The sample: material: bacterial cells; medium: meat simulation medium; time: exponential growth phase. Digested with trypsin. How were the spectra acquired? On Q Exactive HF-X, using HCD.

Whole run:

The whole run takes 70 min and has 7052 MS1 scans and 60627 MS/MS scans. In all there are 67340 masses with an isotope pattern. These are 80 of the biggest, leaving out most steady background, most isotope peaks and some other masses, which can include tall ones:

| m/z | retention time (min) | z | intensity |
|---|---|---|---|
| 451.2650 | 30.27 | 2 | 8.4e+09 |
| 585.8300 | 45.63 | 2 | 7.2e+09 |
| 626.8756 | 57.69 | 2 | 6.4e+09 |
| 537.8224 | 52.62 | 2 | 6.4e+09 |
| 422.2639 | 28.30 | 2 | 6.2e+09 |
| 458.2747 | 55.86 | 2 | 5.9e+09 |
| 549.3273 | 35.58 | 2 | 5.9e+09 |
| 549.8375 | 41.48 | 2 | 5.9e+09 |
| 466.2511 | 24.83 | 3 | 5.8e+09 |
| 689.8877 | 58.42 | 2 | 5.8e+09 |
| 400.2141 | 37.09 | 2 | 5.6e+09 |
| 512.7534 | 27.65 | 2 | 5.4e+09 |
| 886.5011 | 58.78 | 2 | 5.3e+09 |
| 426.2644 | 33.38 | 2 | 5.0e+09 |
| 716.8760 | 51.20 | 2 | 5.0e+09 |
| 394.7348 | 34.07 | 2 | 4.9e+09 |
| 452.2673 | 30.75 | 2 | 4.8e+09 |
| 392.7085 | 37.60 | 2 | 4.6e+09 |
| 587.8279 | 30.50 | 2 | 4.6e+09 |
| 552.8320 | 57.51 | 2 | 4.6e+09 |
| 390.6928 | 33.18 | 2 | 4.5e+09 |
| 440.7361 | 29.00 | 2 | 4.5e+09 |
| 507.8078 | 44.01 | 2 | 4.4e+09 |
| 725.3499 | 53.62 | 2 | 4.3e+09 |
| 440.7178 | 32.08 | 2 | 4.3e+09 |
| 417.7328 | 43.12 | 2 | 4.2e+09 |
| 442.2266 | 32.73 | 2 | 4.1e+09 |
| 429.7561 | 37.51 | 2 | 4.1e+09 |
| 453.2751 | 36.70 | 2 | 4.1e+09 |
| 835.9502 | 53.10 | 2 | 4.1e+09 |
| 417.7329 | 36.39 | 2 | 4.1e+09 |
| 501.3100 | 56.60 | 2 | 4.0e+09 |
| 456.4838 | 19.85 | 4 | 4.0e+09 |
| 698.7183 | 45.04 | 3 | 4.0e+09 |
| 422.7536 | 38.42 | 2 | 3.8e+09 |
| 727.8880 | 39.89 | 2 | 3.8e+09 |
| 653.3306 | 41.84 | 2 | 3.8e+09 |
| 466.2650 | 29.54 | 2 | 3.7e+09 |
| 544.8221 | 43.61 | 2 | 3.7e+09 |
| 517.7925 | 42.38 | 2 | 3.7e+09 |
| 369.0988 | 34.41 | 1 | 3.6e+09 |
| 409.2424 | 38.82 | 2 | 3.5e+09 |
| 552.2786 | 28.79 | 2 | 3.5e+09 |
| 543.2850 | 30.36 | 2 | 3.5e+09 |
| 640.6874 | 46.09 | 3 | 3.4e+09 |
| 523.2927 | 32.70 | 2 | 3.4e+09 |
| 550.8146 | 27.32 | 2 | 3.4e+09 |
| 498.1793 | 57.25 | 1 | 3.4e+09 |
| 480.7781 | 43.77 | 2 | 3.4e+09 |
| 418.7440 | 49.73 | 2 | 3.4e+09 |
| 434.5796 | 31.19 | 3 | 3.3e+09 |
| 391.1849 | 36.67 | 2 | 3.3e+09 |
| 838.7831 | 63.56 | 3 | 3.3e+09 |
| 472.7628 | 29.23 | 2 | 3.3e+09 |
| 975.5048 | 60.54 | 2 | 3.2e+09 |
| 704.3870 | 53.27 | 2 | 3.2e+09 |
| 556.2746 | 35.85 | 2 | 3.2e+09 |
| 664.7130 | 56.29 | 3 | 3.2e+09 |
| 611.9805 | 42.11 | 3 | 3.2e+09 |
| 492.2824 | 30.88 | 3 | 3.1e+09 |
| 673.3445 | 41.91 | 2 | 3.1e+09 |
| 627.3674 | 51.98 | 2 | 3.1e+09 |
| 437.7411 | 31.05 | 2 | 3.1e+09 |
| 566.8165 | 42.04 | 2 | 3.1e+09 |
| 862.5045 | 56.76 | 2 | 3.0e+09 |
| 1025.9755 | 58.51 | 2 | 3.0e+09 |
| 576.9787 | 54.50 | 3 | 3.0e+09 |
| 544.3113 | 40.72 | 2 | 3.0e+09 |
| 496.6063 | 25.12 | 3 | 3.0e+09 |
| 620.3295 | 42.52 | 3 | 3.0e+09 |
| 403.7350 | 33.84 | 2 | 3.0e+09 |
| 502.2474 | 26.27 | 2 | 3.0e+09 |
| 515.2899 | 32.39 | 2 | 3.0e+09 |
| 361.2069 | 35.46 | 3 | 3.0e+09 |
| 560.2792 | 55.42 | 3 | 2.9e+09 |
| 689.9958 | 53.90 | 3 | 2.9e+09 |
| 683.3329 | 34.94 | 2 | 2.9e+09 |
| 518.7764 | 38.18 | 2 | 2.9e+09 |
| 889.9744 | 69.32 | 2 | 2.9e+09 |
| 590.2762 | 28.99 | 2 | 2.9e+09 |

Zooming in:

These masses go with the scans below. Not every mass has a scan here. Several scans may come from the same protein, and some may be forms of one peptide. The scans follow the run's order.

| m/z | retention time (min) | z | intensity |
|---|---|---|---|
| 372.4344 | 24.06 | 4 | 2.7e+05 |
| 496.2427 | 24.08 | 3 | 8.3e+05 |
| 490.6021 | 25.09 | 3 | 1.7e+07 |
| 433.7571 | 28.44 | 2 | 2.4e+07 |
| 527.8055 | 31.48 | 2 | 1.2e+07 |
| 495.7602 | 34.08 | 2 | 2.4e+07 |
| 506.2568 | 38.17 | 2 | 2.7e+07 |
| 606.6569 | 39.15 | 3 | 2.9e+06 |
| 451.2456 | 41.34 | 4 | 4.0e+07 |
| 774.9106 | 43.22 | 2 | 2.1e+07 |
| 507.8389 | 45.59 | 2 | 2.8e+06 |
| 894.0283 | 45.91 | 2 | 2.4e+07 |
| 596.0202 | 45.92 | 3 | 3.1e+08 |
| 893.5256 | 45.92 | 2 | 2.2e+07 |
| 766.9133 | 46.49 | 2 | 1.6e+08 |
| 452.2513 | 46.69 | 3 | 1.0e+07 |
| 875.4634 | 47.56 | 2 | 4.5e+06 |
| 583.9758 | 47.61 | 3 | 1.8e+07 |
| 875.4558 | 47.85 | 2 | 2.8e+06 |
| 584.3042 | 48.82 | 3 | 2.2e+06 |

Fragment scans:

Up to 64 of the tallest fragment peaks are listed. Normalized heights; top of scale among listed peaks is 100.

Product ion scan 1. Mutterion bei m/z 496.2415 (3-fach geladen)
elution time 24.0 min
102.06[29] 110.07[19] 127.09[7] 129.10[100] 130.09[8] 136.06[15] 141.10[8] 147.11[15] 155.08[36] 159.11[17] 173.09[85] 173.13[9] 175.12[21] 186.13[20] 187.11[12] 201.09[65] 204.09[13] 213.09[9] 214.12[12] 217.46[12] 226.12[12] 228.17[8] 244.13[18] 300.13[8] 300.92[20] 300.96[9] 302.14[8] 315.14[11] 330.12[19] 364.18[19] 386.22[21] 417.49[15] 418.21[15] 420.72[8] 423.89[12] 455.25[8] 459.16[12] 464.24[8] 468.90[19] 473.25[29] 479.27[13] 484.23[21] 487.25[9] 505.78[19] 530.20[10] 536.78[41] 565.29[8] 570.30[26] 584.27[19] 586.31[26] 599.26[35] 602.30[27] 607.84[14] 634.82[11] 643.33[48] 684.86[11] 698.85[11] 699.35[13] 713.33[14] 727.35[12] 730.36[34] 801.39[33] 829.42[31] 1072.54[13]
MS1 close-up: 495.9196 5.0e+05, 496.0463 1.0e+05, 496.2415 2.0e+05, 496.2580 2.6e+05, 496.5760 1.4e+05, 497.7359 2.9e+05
Possible identities:
1) EAM[Oxidation]EAVIKN[Deamidated]GHDR, 0.99
Source protein: Catabolite control protein A (ccpA, A0AB35G072)
Ions assigned: y1 = 175.12; y4 = 484.23; y5 = 599.26; y5(2+) = 300.13; y6 = 727.35; y6(2+) = 364.18; y7(2+) = 420.72; y9(2+) = 505.78; y10(2+) = 570.30; b2 = 201.09; y11-H2O(2+) = 634.82; b3-H2O = 330.12; b4-H2O = 459.16; b5-H2O = 530.20; a1 = 102.06; a2 = 173.09; imm. H = 110.07

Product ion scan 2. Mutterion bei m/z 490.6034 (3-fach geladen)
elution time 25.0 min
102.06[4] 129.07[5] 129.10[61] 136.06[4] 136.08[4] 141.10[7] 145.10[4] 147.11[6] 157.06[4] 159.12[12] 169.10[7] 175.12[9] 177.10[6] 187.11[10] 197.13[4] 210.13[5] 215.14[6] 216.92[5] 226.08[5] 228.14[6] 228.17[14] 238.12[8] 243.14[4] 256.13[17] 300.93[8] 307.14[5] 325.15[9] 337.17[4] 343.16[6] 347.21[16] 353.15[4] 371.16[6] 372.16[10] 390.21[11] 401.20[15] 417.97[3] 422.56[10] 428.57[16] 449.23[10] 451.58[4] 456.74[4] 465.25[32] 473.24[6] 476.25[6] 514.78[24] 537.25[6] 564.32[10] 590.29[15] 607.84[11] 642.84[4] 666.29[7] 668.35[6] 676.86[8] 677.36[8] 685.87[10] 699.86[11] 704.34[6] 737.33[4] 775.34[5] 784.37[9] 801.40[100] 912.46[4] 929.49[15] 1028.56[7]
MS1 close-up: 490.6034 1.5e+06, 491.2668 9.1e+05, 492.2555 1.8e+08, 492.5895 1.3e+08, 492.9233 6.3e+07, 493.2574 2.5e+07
Possible identities:
1) VSS[Dehydrated]SVVKPNNEATR, 0.70
2) VS[Dehydrated]SSVVKPNNEATR, 0.15
Source protein: Large ribosomal subunit protein uL30 (rpmD, A0AB35G0S4)
Ions assigned, taking the likeliest candidate: y1 = 175.12; y3 = 347.21; y4 = 476.25; y6 = 704.34; y7 = 801.40; y7(2+) = 401.20; y8 = 929.49; y8(2+) = 465.25; y9 = 1028.56; y9(2+) = 514.78; y10(2+) = 564.32; y11(2+) = 607.84; y12(3+) = 428.57; y13(2+) = 685.87; b2 = 187.11; b3 = 256.13; b4 = 343.16; y7-NH3 = 784.37; y8-NH3 = 912.46; y8-NH3(2+) = 456.74; y13-H2O(2+) = 676.86; b2-H2O = 169.10; b3-H2O = 238.12; b4-H2O = 325.15; a2 = 159.12; a3 = 228.14; internal SS[Dehydrated]-CO = 129.07; internal SS[Dehydrated] = 157.06; internal VK = 228.17; imm. E = 102.06; y13-H2O(2+) isotope = 677.36

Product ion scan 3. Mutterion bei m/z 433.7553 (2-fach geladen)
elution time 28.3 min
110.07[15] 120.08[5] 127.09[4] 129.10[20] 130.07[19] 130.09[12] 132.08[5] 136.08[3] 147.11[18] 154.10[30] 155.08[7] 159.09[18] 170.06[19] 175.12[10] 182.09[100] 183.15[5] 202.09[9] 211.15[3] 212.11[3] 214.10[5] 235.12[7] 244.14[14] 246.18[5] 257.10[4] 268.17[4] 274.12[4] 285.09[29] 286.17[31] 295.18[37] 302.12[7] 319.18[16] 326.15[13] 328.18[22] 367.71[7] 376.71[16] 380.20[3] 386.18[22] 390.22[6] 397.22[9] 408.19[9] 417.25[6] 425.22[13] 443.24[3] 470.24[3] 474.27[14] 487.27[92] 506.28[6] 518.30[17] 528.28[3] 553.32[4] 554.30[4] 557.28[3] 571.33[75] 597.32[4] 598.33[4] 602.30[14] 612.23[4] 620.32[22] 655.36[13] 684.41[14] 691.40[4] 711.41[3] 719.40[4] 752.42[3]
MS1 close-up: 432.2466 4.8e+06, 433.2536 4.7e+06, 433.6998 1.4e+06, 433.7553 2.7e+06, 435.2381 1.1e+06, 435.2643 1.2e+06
Possible identities:
1) LPHTLER selected as M+1, 0.65
Source protein: Catabolite control protein A (ccpA, A0AB35G072), if the peptide is right
Ions assigned: y1 = 175.12; y3 = 417.25; y4 = 518.30; y5 = 655.36; y5(2+) = 328.18; y6 = 752.42; y6(2+) = 376.71; b2 = 211.15; y5-H2O(2+) = 319.18; y6-H2O(2+) = 367.71; a2 = 183.15; imm. H = 110.07

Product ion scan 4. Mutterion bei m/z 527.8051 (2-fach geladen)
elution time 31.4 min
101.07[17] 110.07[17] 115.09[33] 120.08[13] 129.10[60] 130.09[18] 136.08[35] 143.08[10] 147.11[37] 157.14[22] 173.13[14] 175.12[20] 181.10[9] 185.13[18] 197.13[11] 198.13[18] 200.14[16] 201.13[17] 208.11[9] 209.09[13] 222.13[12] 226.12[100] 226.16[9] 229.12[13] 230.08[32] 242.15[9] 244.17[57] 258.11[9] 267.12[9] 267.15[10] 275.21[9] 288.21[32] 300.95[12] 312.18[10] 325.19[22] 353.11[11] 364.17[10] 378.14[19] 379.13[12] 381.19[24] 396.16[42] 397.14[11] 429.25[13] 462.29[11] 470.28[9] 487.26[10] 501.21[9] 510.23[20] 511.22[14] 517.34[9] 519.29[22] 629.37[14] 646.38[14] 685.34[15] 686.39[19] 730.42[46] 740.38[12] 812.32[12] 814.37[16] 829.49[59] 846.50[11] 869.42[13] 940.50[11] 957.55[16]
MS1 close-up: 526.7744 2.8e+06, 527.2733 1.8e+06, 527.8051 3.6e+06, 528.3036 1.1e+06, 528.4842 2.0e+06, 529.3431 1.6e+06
Possible identities:
1) PQVTSIGQPK, 0.99
Source protein: Catabolite control protein A (ccpA, A0AB35G072)
Ions assigned: y1 = 147.11; y2 = 244.17; y4 = 429.25; y6 = 629.37; y7 = 730.42; y8 = 829.49; y9 = 957.55; b2 = 226.12; b3 = 325.19; y1-H2O = 129.10; y1-NH3 = 130.09; y2-H2O = 226.16; y9-H2O(2+) = 470.28; b2-H2O = 208.11; b2-NH3 = 209.09; a2 = 198.13; p-NH3(2+) = 519.29; imm. Q = 101.07

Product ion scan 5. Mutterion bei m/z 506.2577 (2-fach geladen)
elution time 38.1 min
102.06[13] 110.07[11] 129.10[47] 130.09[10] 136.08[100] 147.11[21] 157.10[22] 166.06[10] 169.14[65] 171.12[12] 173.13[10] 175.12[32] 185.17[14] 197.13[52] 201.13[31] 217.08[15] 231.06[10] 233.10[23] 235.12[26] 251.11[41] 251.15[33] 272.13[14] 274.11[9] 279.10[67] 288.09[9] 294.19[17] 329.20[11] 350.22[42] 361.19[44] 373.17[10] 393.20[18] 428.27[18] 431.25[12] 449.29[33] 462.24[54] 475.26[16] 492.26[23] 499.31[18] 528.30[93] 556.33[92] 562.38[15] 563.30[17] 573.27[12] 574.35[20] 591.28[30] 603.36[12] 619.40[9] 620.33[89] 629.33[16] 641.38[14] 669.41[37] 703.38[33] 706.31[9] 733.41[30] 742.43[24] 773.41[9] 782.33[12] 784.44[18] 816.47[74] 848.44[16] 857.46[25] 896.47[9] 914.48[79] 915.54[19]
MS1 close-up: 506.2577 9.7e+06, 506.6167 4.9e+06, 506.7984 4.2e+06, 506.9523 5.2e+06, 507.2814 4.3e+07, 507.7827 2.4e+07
Possible identities:
1) YDIGAVAM[Oxidation]R, 0.99
Source protein: Catabolite control protein A (ccpA, A0AB35G072)
Ions assigned: y1 = 175.12; y3 = 393.20; y4 = 492.26; y5 = 563.30; y6 = 620.33; y7 = 733.41; y8 = 848.44; b2 = 279.10; y3-CH4SO = 329.20; y4-CH4SO = 428.27; y5-CH4SO = 499.31; y6-CH4SO = 556.33; y7-CH4SO = 669.41; y8-CH4SO = 784.44; a2 = 251.11; imm. Y = 136.08

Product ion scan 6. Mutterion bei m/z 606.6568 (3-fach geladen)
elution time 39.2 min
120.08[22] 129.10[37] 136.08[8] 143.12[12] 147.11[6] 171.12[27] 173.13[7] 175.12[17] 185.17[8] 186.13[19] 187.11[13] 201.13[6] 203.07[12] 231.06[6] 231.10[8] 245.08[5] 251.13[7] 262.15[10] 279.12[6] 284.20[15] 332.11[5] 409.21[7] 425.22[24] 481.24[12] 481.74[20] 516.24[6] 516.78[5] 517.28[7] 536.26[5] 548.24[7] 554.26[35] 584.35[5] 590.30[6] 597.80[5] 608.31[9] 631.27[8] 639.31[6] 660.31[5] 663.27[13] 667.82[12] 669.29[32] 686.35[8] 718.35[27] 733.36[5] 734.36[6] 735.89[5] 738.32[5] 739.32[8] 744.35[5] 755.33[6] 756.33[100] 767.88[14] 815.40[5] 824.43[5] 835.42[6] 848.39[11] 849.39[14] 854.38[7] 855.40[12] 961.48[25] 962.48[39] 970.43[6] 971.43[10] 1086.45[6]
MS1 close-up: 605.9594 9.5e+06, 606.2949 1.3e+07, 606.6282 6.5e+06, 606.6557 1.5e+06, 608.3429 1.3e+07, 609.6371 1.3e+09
Possible identities:
1) VAIVTGPVEHAIN[Deamidated]GM[Oxidation]HR, 0.95
Source protein: Catabolite control protein A (ccpA, A0AB35G072)
Ions assigned: y1 = 175.12; y4 = 516.24; y5 = 631.27; y7 = 815.40; y11(2+) = 639.31; y12(2+) = 667.82; y13(2+) = 718.35; y14(2+) = 767.88; y15(2+) = 824.43; b2 = 171.12; b3 = 284.20; y13-CH4SO(2+) = 686.35; y14-CH4SO(2+) = 735.89; a2 = 143.12

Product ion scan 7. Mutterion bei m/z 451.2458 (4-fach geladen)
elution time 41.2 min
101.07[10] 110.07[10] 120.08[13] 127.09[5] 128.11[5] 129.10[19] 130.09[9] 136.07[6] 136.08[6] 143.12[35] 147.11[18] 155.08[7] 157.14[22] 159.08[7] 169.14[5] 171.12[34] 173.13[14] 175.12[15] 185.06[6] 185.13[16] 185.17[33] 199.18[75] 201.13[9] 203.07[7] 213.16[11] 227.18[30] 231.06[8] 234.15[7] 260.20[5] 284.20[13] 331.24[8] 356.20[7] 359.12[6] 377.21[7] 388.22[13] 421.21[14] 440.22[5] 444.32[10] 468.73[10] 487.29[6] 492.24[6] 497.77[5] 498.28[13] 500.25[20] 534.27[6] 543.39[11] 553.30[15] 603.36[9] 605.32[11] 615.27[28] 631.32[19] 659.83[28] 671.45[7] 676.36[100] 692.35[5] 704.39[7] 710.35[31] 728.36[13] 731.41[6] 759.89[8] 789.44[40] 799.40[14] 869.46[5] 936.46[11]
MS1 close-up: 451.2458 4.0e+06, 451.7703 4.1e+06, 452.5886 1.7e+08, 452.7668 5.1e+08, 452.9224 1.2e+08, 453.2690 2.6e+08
Compared with scan 6, this peptide measures about 15.99 Da lighter. Recurring here: that scan's b2, b3 and y1. Moved by the same mass, divided by the ion's charge: scan 6's y4 to 500.25, y5 to 615.27, y7 to 799.40, y11(2+) to 631.32, y12(2+) to 659.83.
Possible identities:
1) VAIVTGPVEHAIN[Deamidated]GMHR, 0.99
Source protein: Catabolite control protein A (ccpA, A0AB35G072)
Ions assigned: y1 = 175.12; y4 = 500.25; y5 = 615.27; y6 = 728.36; y7 = 799.40; y8 = 936.46; y8(2+) = 468.73; y11(2+) = 631.32; y11(3+) = 421.21; y12(2+) = 659.83; y12(3+) = 440.22; y13(2+) = 710.35; y14(2+) = 759.89; b2 = 171.12; b3 = 284.20; a2 = 143.12; internal PVEHA = 534.27; imm. H = 110.07

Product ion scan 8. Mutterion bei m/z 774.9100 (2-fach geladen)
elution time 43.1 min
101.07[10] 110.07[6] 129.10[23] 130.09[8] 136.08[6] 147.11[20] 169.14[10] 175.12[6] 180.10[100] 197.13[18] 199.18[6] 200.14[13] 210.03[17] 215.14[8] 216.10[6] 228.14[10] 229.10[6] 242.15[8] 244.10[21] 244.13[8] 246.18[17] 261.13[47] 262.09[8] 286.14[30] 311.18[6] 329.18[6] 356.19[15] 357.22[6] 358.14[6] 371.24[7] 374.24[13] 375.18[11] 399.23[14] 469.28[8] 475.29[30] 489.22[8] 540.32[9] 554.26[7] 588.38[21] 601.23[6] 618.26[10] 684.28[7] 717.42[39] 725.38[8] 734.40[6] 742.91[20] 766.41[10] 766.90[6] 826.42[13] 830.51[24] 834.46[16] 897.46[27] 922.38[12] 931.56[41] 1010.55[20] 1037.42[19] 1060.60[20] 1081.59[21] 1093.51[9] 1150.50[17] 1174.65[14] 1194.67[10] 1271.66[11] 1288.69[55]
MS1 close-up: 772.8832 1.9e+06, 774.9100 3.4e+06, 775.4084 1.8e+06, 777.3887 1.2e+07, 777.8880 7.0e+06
Possible identities:
1) LM[Oxidation]NNETIELTQVK, 0.99
Source protein: Catabolite control protein A (ccpA, A0AB35G072)
Ions assigned: y1 = 147.11; y2 = 246.18; y3 = 374.24; y4 = 475.29; y5 = 588.38; y6 = 717.42; y7 = 830.51; y8 = 931.56; y9 = 1060.60; y10 = 1174.65; y11 = 1288.69; b2 = 261.13; b3 = 375.18; b4 = 489.22; b5 = 618.26; y1-H2O = 129.10; y1-NH3 = 130.09; y3-NH3 = 357.22; y11-NH3 = 1271.66; b2-CH4SO = 197.13; b3-CH4SO = 311.18; b5-CH4SO = 554.26; b5-NH3 = 601.23; p-CH4SO(2+) = 742.91; internal TQV = 329.18; internal NNE = 358.14; imm. Q = 101.07

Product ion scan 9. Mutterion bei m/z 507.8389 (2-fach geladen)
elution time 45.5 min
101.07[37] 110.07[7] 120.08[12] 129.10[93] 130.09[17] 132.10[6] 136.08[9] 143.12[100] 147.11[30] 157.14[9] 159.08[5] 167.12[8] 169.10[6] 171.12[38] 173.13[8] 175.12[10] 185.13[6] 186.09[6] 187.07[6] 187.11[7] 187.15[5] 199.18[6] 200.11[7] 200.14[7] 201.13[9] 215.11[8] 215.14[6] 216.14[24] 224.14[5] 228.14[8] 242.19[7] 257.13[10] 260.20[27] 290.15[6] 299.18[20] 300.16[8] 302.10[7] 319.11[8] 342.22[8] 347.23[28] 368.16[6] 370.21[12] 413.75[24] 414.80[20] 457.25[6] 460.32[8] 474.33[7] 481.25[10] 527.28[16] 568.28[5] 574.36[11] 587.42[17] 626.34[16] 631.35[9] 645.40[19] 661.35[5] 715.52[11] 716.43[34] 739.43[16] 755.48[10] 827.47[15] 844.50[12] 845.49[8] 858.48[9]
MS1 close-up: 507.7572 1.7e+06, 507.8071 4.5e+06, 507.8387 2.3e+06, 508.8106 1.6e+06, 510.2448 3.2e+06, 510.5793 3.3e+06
Possible identities:
1) ADLKITLIK, 0.99
Source protein: Large ribosomal subunit protein uL30 (rpmD, A0AB35G0S4)
Ions assigned: y1 = 147.11; y2 = 260.20; y4 = 474.33; y5 = 587.42; y6 = 715.52; y7(2+) = 414.80; b2 = 187.07; b3 = 300.16; b7 = 755.48; y1-H2O = 129.10; y1-NH3 = 130.09; y2-H2O = 242.19; a2 = 159.08
Probable second peptide in the scan: GLQAANISKL (2+, m/z 507.81): y1 = 132.10; b2 = 171.12; b3 = 299.18; y3 = 347.23; b4 = 370.21; y4 = 460.32; y5 = 574.36; y6 = 645.40; y7 = 716.43; y8 = 844.50

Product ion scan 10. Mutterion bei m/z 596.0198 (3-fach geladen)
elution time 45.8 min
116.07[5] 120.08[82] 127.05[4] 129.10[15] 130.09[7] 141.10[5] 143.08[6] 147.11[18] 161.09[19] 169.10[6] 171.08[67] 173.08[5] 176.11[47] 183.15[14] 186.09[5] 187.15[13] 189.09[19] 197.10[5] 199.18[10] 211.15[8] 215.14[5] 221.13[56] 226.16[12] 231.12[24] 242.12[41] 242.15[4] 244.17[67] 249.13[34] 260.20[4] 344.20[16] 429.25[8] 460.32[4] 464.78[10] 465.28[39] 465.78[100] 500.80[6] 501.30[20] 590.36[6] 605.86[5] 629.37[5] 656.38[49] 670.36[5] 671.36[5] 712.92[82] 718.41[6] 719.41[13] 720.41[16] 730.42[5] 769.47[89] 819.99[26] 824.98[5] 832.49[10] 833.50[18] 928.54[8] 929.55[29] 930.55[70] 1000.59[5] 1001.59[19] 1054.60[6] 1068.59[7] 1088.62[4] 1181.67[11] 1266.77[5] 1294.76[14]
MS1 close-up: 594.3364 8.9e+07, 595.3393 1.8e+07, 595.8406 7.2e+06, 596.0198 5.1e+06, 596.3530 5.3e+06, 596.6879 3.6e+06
Relative to scan 4, the neutral mass is about 731.44 Da heavier. Shared peaks include that scan's y1, y2, y4, y6 and y7.
Possible identities:
1) FTIITRPQVTSIGQPK, 0.99
Source protein: Catabolite control protein A (ccpA, A0AB35G072)
Ions assigned: y1 = 147.11; y2 = 244.17; y4 = 429.25; y6 = 629.37; y7 = 730.42; y10 = 1054.60; y11(2+) = 605.86; y12(2+) = 656.38; y13(2+) = 712.92; y14(2+) = 769.47; y15(2+) = 819.99; b2 = 249.13; y1-H2O = 129.10; y1-NH3 = 130.09; y2-H2O = 226.16; b2-H2O = 231.12; b3-H2O = 344.20; a2 = 221.13; internal TS-CO = 161.09; internal TS-H2O = 171.08; internal TI-CO = 187.15; internal TS = 189.09; internal TI = 215.14; imm. F = 120.08

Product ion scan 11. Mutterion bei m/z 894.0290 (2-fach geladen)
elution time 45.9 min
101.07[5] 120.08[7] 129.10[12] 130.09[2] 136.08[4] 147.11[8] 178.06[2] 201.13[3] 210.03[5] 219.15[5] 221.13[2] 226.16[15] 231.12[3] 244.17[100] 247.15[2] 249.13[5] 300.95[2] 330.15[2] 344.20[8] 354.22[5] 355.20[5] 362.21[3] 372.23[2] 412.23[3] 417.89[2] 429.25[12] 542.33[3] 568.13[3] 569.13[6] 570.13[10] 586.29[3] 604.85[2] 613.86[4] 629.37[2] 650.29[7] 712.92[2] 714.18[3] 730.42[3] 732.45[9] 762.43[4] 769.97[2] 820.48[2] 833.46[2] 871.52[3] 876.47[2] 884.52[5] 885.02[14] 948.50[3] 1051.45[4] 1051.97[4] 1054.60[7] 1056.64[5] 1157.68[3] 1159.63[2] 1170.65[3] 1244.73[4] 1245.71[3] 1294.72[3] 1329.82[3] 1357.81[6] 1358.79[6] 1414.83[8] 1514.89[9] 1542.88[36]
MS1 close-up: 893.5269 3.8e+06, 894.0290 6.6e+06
Possible identities:
1) FTIITRPQVTSIGQPK selected as M+1, 0.99
Source protein: Catabolite control protein A (ccpA, A0AB35G072)
Ions assigned: y1 = 147.11; y2 = 244.17; y3 = 372.23; y4 = 429.25; y5 = 542.33; y6 = 629.37; y7 = 730.42; y10 = 1054.60; y13(2+) = 712.92; b2 = 249.13; b3 = 362.21; b6 = 732.45; b9 = 1056.64; b10 = 1157.68; b11 = 1244.73; b12 = 1357.81; b13 = 1414.83; b14 = 1542.88; y1-H2O = 129.10; y1-NH3 = 130.09; y2-H2O = 226.16; y3-H2O = 354.22; y3-NH3 = 355.20; y4-NH3 = 412.23; y12-NH3 = 1294.72; b2-H2O = 231.12; b3-H2O = 344.20; b11-H2O(2+) = 613.86; a2 = 221.13; a14 = 1514.89; p-H2O(2+) = 884.52; p-NH3(2+) = 885.02; internal VT = 201.13; imm. Q = 101.07; imm. F = 120.08

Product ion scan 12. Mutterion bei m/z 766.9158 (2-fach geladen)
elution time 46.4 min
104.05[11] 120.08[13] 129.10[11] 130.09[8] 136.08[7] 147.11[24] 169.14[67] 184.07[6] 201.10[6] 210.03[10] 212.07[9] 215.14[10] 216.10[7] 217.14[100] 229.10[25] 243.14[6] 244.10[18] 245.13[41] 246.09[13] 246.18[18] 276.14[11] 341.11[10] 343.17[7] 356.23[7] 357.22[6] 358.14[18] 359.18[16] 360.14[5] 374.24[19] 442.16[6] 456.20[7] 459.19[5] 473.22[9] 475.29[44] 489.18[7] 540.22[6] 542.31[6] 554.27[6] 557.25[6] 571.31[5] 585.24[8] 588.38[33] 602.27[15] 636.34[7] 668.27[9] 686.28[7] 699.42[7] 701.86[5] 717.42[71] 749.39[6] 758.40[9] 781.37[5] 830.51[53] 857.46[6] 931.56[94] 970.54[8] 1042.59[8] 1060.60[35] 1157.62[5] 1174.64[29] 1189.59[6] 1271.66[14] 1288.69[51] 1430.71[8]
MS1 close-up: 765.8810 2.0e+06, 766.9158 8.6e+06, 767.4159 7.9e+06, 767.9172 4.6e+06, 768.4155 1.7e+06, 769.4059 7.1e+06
Compared with scan 8, the neutral mass is about 15.99 Da lighter. Recurring here: scan 8's y4, y5, y6, y7, y8, y9, y10 and y11. Shifted by that mass: scan 8's b2 to 245.13, b3 to 359.18, b4 to 473.22, b5 to 602.27.
Possible identities:
1) LMNNETIELTQVK, 0.99
Source protein: Catabolite control protein A (ccpA, A0AB35G072)
Ions assigned: y1 = 147.11; y2 = 246.18; y3 = 374.24; y4 = 475.29; y5 = 588.38; y6 = 717.42; y7 = 830.51; y8 = 931.56; y9 = 1060.60; y10 = 1174.64; y11 = 1288.69; b2 = 245.13; b3 = 359.18; b4 = 473.22; b5 = 602.27; y1-H2O = 129.10; y1-NH3 = 130.09; y3-H2O = 356.23; y3-NH3 = 357.22; y6-H2O = 699.42; y9-H2O = 1042.59; y10-NH3 = 1157.62; y11-NH3 = 1271.66; y11-NH3(2+) = 636.34; y12-NH3(2+) = 701.86; b4-NH3 = 456.20; b5-NH3 = 585.24; a2 = 217.14; p-NH3(2+) = 758.40; internal NN-CO = 201.10; internal TI = 215.14; internal NE-CO = 216.10; internal NN = 229.10; internal IE = 243.14; internal NE = 244.10; internal MN = 246.09; internal NNE = 358.14; internal MNN = 360.14; internal NNET = 459.19; internal MNNE = 489.18; imm. M = 104.05

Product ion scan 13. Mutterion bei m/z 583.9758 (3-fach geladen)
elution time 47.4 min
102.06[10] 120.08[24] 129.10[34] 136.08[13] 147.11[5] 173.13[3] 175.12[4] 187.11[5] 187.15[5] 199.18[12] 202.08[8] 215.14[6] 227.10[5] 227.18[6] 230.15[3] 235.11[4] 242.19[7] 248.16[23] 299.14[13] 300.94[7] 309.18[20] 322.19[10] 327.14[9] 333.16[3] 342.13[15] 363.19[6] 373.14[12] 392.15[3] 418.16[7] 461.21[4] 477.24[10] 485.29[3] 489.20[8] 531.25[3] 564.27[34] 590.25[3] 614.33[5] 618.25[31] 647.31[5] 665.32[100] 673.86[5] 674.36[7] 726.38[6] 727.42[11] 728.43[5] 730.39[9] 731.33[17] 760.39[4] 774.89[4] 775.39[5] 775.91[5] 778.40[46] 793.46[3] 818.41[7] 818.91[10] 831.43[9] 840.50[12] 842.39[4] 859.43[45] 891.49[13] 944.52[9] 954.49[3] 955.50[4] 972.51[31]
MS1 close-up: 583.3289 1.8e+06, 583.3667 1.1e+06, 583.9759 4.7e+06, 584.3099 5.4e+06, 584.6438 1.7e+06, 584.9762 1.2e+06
Possible identities:
1) KIPEDFEIITSNDTK, 0.99
Source protein: Catabolite control protein A (ccpA, A0AB35G072)
Ions assigned: y1 = 147.11; y2 = 248.16; y3 = 363.19; y4 = 477.24; y5 = 564.27; y6 = 665.32; y6(2+) = 333.16; y7 = 778.40; y8 = 891.49; b2 = 242.19; b6 = 730.39; b7 = 859.43; b8 = 972.51; y1-H2O = 129.10; y2-H2O = 230.15; y6-H2O = 647.31; y7-H2O = 760.39; a7 = 831.43; a8 = 944.52; internal IT-CO = 187.15; internal II-CO = 199.18; internal SN = 202.08; internal IT = 215.14; internal PE = 227.10; internal II = 227.18; internal PED = 342.13; internal EDF = 392.15; internal TSND = 418.16; internal PEDF = 489.20; internal PEDFE = 618.25; internal PEDFEI = 731.33; imm. E = 102.06; imm. F = 120.08
Probable second peptide in the scan: YYIIEVNPR (2+, m/z 583.82): y1 = 175.12; b2 = 327.14; y4 = 485.29; y5 = 614.33; y6 = 727.42; y7 = 840.50

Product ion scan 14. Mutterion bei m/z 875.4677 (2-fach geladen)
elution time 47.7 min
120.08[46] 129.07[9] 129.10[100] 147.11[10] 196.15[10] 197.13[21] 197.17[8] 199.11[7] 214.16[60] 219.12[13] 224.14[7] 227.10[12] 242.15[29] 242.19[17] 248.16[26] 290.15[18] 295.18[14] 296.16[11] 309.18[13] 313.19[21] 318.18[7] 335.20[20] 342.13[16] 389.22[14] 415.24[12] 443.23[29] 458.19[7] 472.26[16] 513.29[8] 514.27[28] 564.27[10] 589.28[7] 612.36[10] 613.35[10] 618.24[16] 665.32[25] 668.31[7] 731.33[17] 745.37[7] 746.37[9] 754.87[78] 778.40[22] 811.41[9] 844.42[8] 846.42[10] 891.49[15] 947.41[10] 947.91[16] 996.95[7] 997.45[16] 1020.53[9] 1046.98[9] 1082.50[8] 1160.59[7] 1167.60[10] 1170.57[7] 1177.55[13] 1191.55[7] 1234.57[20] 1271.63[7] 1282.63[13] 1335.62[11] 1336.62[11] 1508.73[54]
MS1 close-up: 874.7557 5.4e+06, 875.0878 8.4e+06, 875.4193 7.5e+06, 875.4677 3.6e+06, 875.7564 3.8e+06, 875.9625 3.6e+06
Same neutral mass as scan 13, at another charge and at about the same time. Shared peaks include that scan's b2, y1, y2, y5, y6, y7 and y8.
Possible identities:
1) KIPEDFEIITSNDTK, 0.90
Source protein: Catabolite control protein A (ccpA, A0AB35G072)
Ions assigned: y1 = 147.11; y2 = 248.16; y5 = 564.27; y6 = 665.32; y7 = 778.40; y8 = 891.49; y9 = 1020.53; y10 = 1167.60; y11 = 1282.63; y13 = 1508.73; y13(2+) = 754.87; y14(2+) = 811.41; b2 = 242.19; y1-H2O = 129.10; internal PED = 342.13; internal PEDFEI = 731.33; imm. F = 120.08
Probable second peptide in the scan: QIAFAVVGDGEAETGPSM[Oxidation]TSWHSTK (3+, m/z 874.75): b2 = 242.15; b3 = 313.19; y3 = 335.20; y4 = 472.26; y6 = 745.37; y7 = 846.42; y10 = 1177.55; y11 = 1234.57; y12 = 1335.62

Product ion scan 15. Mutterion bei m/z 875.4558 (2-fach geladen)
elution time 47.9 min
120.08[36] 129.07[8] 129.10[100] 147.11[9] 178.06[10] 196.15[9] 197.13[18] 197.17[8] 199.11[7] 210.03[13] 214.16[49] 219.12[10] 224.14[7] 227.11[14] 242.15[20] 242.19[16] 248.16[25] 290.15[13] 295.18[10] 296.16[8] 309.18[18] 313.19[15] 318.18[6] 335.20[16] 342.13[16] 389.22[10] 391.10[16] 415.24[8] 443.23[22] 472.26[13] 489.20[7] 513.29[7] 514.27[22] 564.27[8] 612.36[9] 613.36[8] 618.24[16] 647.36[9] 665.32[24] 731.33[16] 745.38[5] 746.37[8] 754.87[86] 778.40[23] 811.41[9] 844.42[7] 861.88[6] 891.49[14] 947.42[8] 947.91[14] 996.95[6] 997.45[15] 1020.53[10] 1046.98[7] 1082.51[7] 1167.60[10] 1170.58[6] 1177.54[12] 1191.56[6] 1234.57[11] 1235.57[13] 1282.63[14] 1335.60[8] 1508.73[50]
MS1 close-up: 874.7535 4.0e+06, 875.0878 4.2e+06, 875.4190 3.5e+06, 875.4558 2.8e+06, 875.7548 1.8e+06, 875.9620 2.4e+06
Same neutral mass as scan 13, at another charge and at about the same time. Shared peaks include that scan's b2, y1, y2, y5, y6, y7 and y8.
Possible identities:
1) KIPEDFEIITSNDTK, 0.90
Source protein: Catabolite control protein A (ccpA, A0AB35G072)
Ions assigned: y1 = 147.11; y2 = 248.16; y5 = 564.27; y6 = 665.32; y7 = 778.40; y8 = 891.49; y9 = 1020.53; y10 = 1167.60; y11 = 1282.63; y13 = 1508.73; y13(2+) = 754.87; y14(2+) = 811.41; b2 = 242.19; y1-H2O = 129.10; internal PED = 342.13; internal PEDF = 489.20; internal PEDFE = 618.24; internal PEDFEI = 731.33; imm. F = 120.08
Probable second peptide in the scan: QIAFAVVGDGEAETGPSM[Oxidation]TSWHSTK (3+, m/z 874.75): b2 = 242.15; b3 = 313.19; y3 = 335.20; y4 = 472.26; y6 = 745.38; y10 = 1177.54; y11 = 1234.57

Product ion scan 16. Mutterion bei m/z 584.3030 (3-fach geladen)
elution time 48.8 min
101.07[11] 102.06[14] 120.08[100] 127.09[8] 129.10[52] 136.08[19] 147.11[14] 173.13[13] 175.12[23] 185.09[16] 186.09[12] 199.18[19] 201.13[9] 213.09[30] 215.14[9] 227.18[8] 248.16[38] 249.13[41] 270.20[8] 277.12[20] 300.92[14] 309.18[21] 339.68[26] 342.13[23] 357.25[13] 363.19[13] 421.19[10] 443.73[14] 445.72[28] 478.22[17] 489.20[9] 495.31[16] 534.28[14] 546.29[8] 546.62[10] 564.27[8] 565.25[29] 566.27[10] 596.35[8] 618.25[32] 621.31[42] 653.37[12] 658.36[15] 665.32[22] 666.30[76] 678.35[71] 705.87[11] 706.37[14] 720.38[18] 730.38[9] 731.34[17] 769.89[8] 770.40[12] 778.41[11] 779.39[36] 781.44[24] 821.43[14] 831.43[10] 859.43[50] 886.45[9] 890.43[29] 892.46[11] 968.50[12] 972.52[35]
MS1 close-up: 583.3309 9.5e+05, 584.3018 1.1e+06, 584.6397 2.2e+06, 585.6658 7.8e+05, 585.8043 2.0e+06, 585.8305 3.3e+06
Against scan 14, the neutral mass is about 0.97 Da heavier. Recurring here: scan 14's y1 and y2. Moved by the same mass: that scan's y8 to 892.46.
Possible identities:
1) KIPEDFEIITSN[Deamidated]DTK, 0.99
Source protein: Catabolite control protein A (ccpA, A0AB35G072)
Ions assigned: y1 = 147.11; y2 = 248.16; y3 = 363.19; y4 = 478.22; y5 = 565.25; y6 = 666.30; y7 = 779.39; y8 = 892.46; b6 = 730.38; b7 = 859.43; b8 = 972.52; y1-H2O = 129.10; a7 = 831.43; internal PED = 342.13; internal PEDF = 489.20; internal PEDFE = 618.25; internal PEDFEI = 731.34; imm. E = 102.06; imm. F = 120.08

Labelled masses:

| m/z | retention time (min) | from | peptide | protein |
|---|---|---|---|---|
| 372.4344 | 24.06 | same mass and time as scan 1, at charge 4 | EAM[Oxidation]EAVIKN[Deamidated]GHDR | ccpA |
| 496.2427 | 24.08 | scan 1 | EAM[Oxidation]EAVIKN[Deamidated]GHDR | ccpA |
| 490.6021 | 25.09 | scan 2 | VSS[Dehydrated]SVVKPNNEATR (site uncertain) | rpmD |
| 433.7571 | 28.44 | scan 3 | LPHTLER selected as M+1 (uncertain) | ccpA, if the peptide is right |
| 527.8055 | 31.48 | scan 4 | PQVTSIGQPK | ccpA |
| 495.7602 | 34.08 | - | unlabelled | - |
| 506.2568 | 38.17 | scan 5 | YDIGAVAM[Oxidation]R | ccpA |
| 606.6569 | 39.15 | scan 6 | VAIVTGPVEHAIN[Deamidated]GM[Oxidation]HR | ccpA |
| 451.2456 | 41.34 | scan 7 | VAIVTGPVEHAIN[Deamidated]GMHR | ccpA |
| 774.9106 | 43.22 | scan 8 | LM[Oxidation]NNETIELTQVK | ccpA |
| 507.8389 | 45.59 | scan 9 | ADLKITLIK | rpmD |
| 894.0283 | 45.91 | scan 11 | FTIITRPQVTSIGQPK selected as M+1 | ccpA |
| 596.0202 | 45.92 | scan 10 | FTIITRPQVTSIGQPK | ccpA |
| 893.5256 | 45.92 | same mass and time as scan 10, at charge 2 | FTIITRPQVTSIGQPK | ccpA |
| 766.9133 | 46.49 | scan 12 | LMNNETIELTQVK | ccpA |
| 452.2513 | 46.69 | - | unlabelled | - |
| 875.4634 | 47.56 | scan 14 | KIPEDFEIITSNDTK | ccpA |
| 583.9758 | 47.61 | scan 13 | KIPEDFEIITSNDTK | ccpA |
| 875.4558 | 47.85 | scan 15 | KIPEDFEIITSNDTK | ccpA |
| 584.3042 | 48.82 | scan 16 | KIPEDFEIITSN[Deamidated]DTK | ccpA |

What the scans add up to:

- Scans 1, 4, 5, 6, 7, 8, 10, 11, 12, 13, 14, 15 and 16: 7 peptides of Catabolite control protein A (ccpA, A0AB35G072). These scans cover residues 171-200, 266-305 and 310-322 of its 335 residues. Scan 3 may belong here too.
- Scans 2 and 9: 2 peptides of Large ribosomal subunit protein uL30 (rpmD, A0AB35G0S4). These scans cover residues 2-10 and 31-44 of its 60 residues.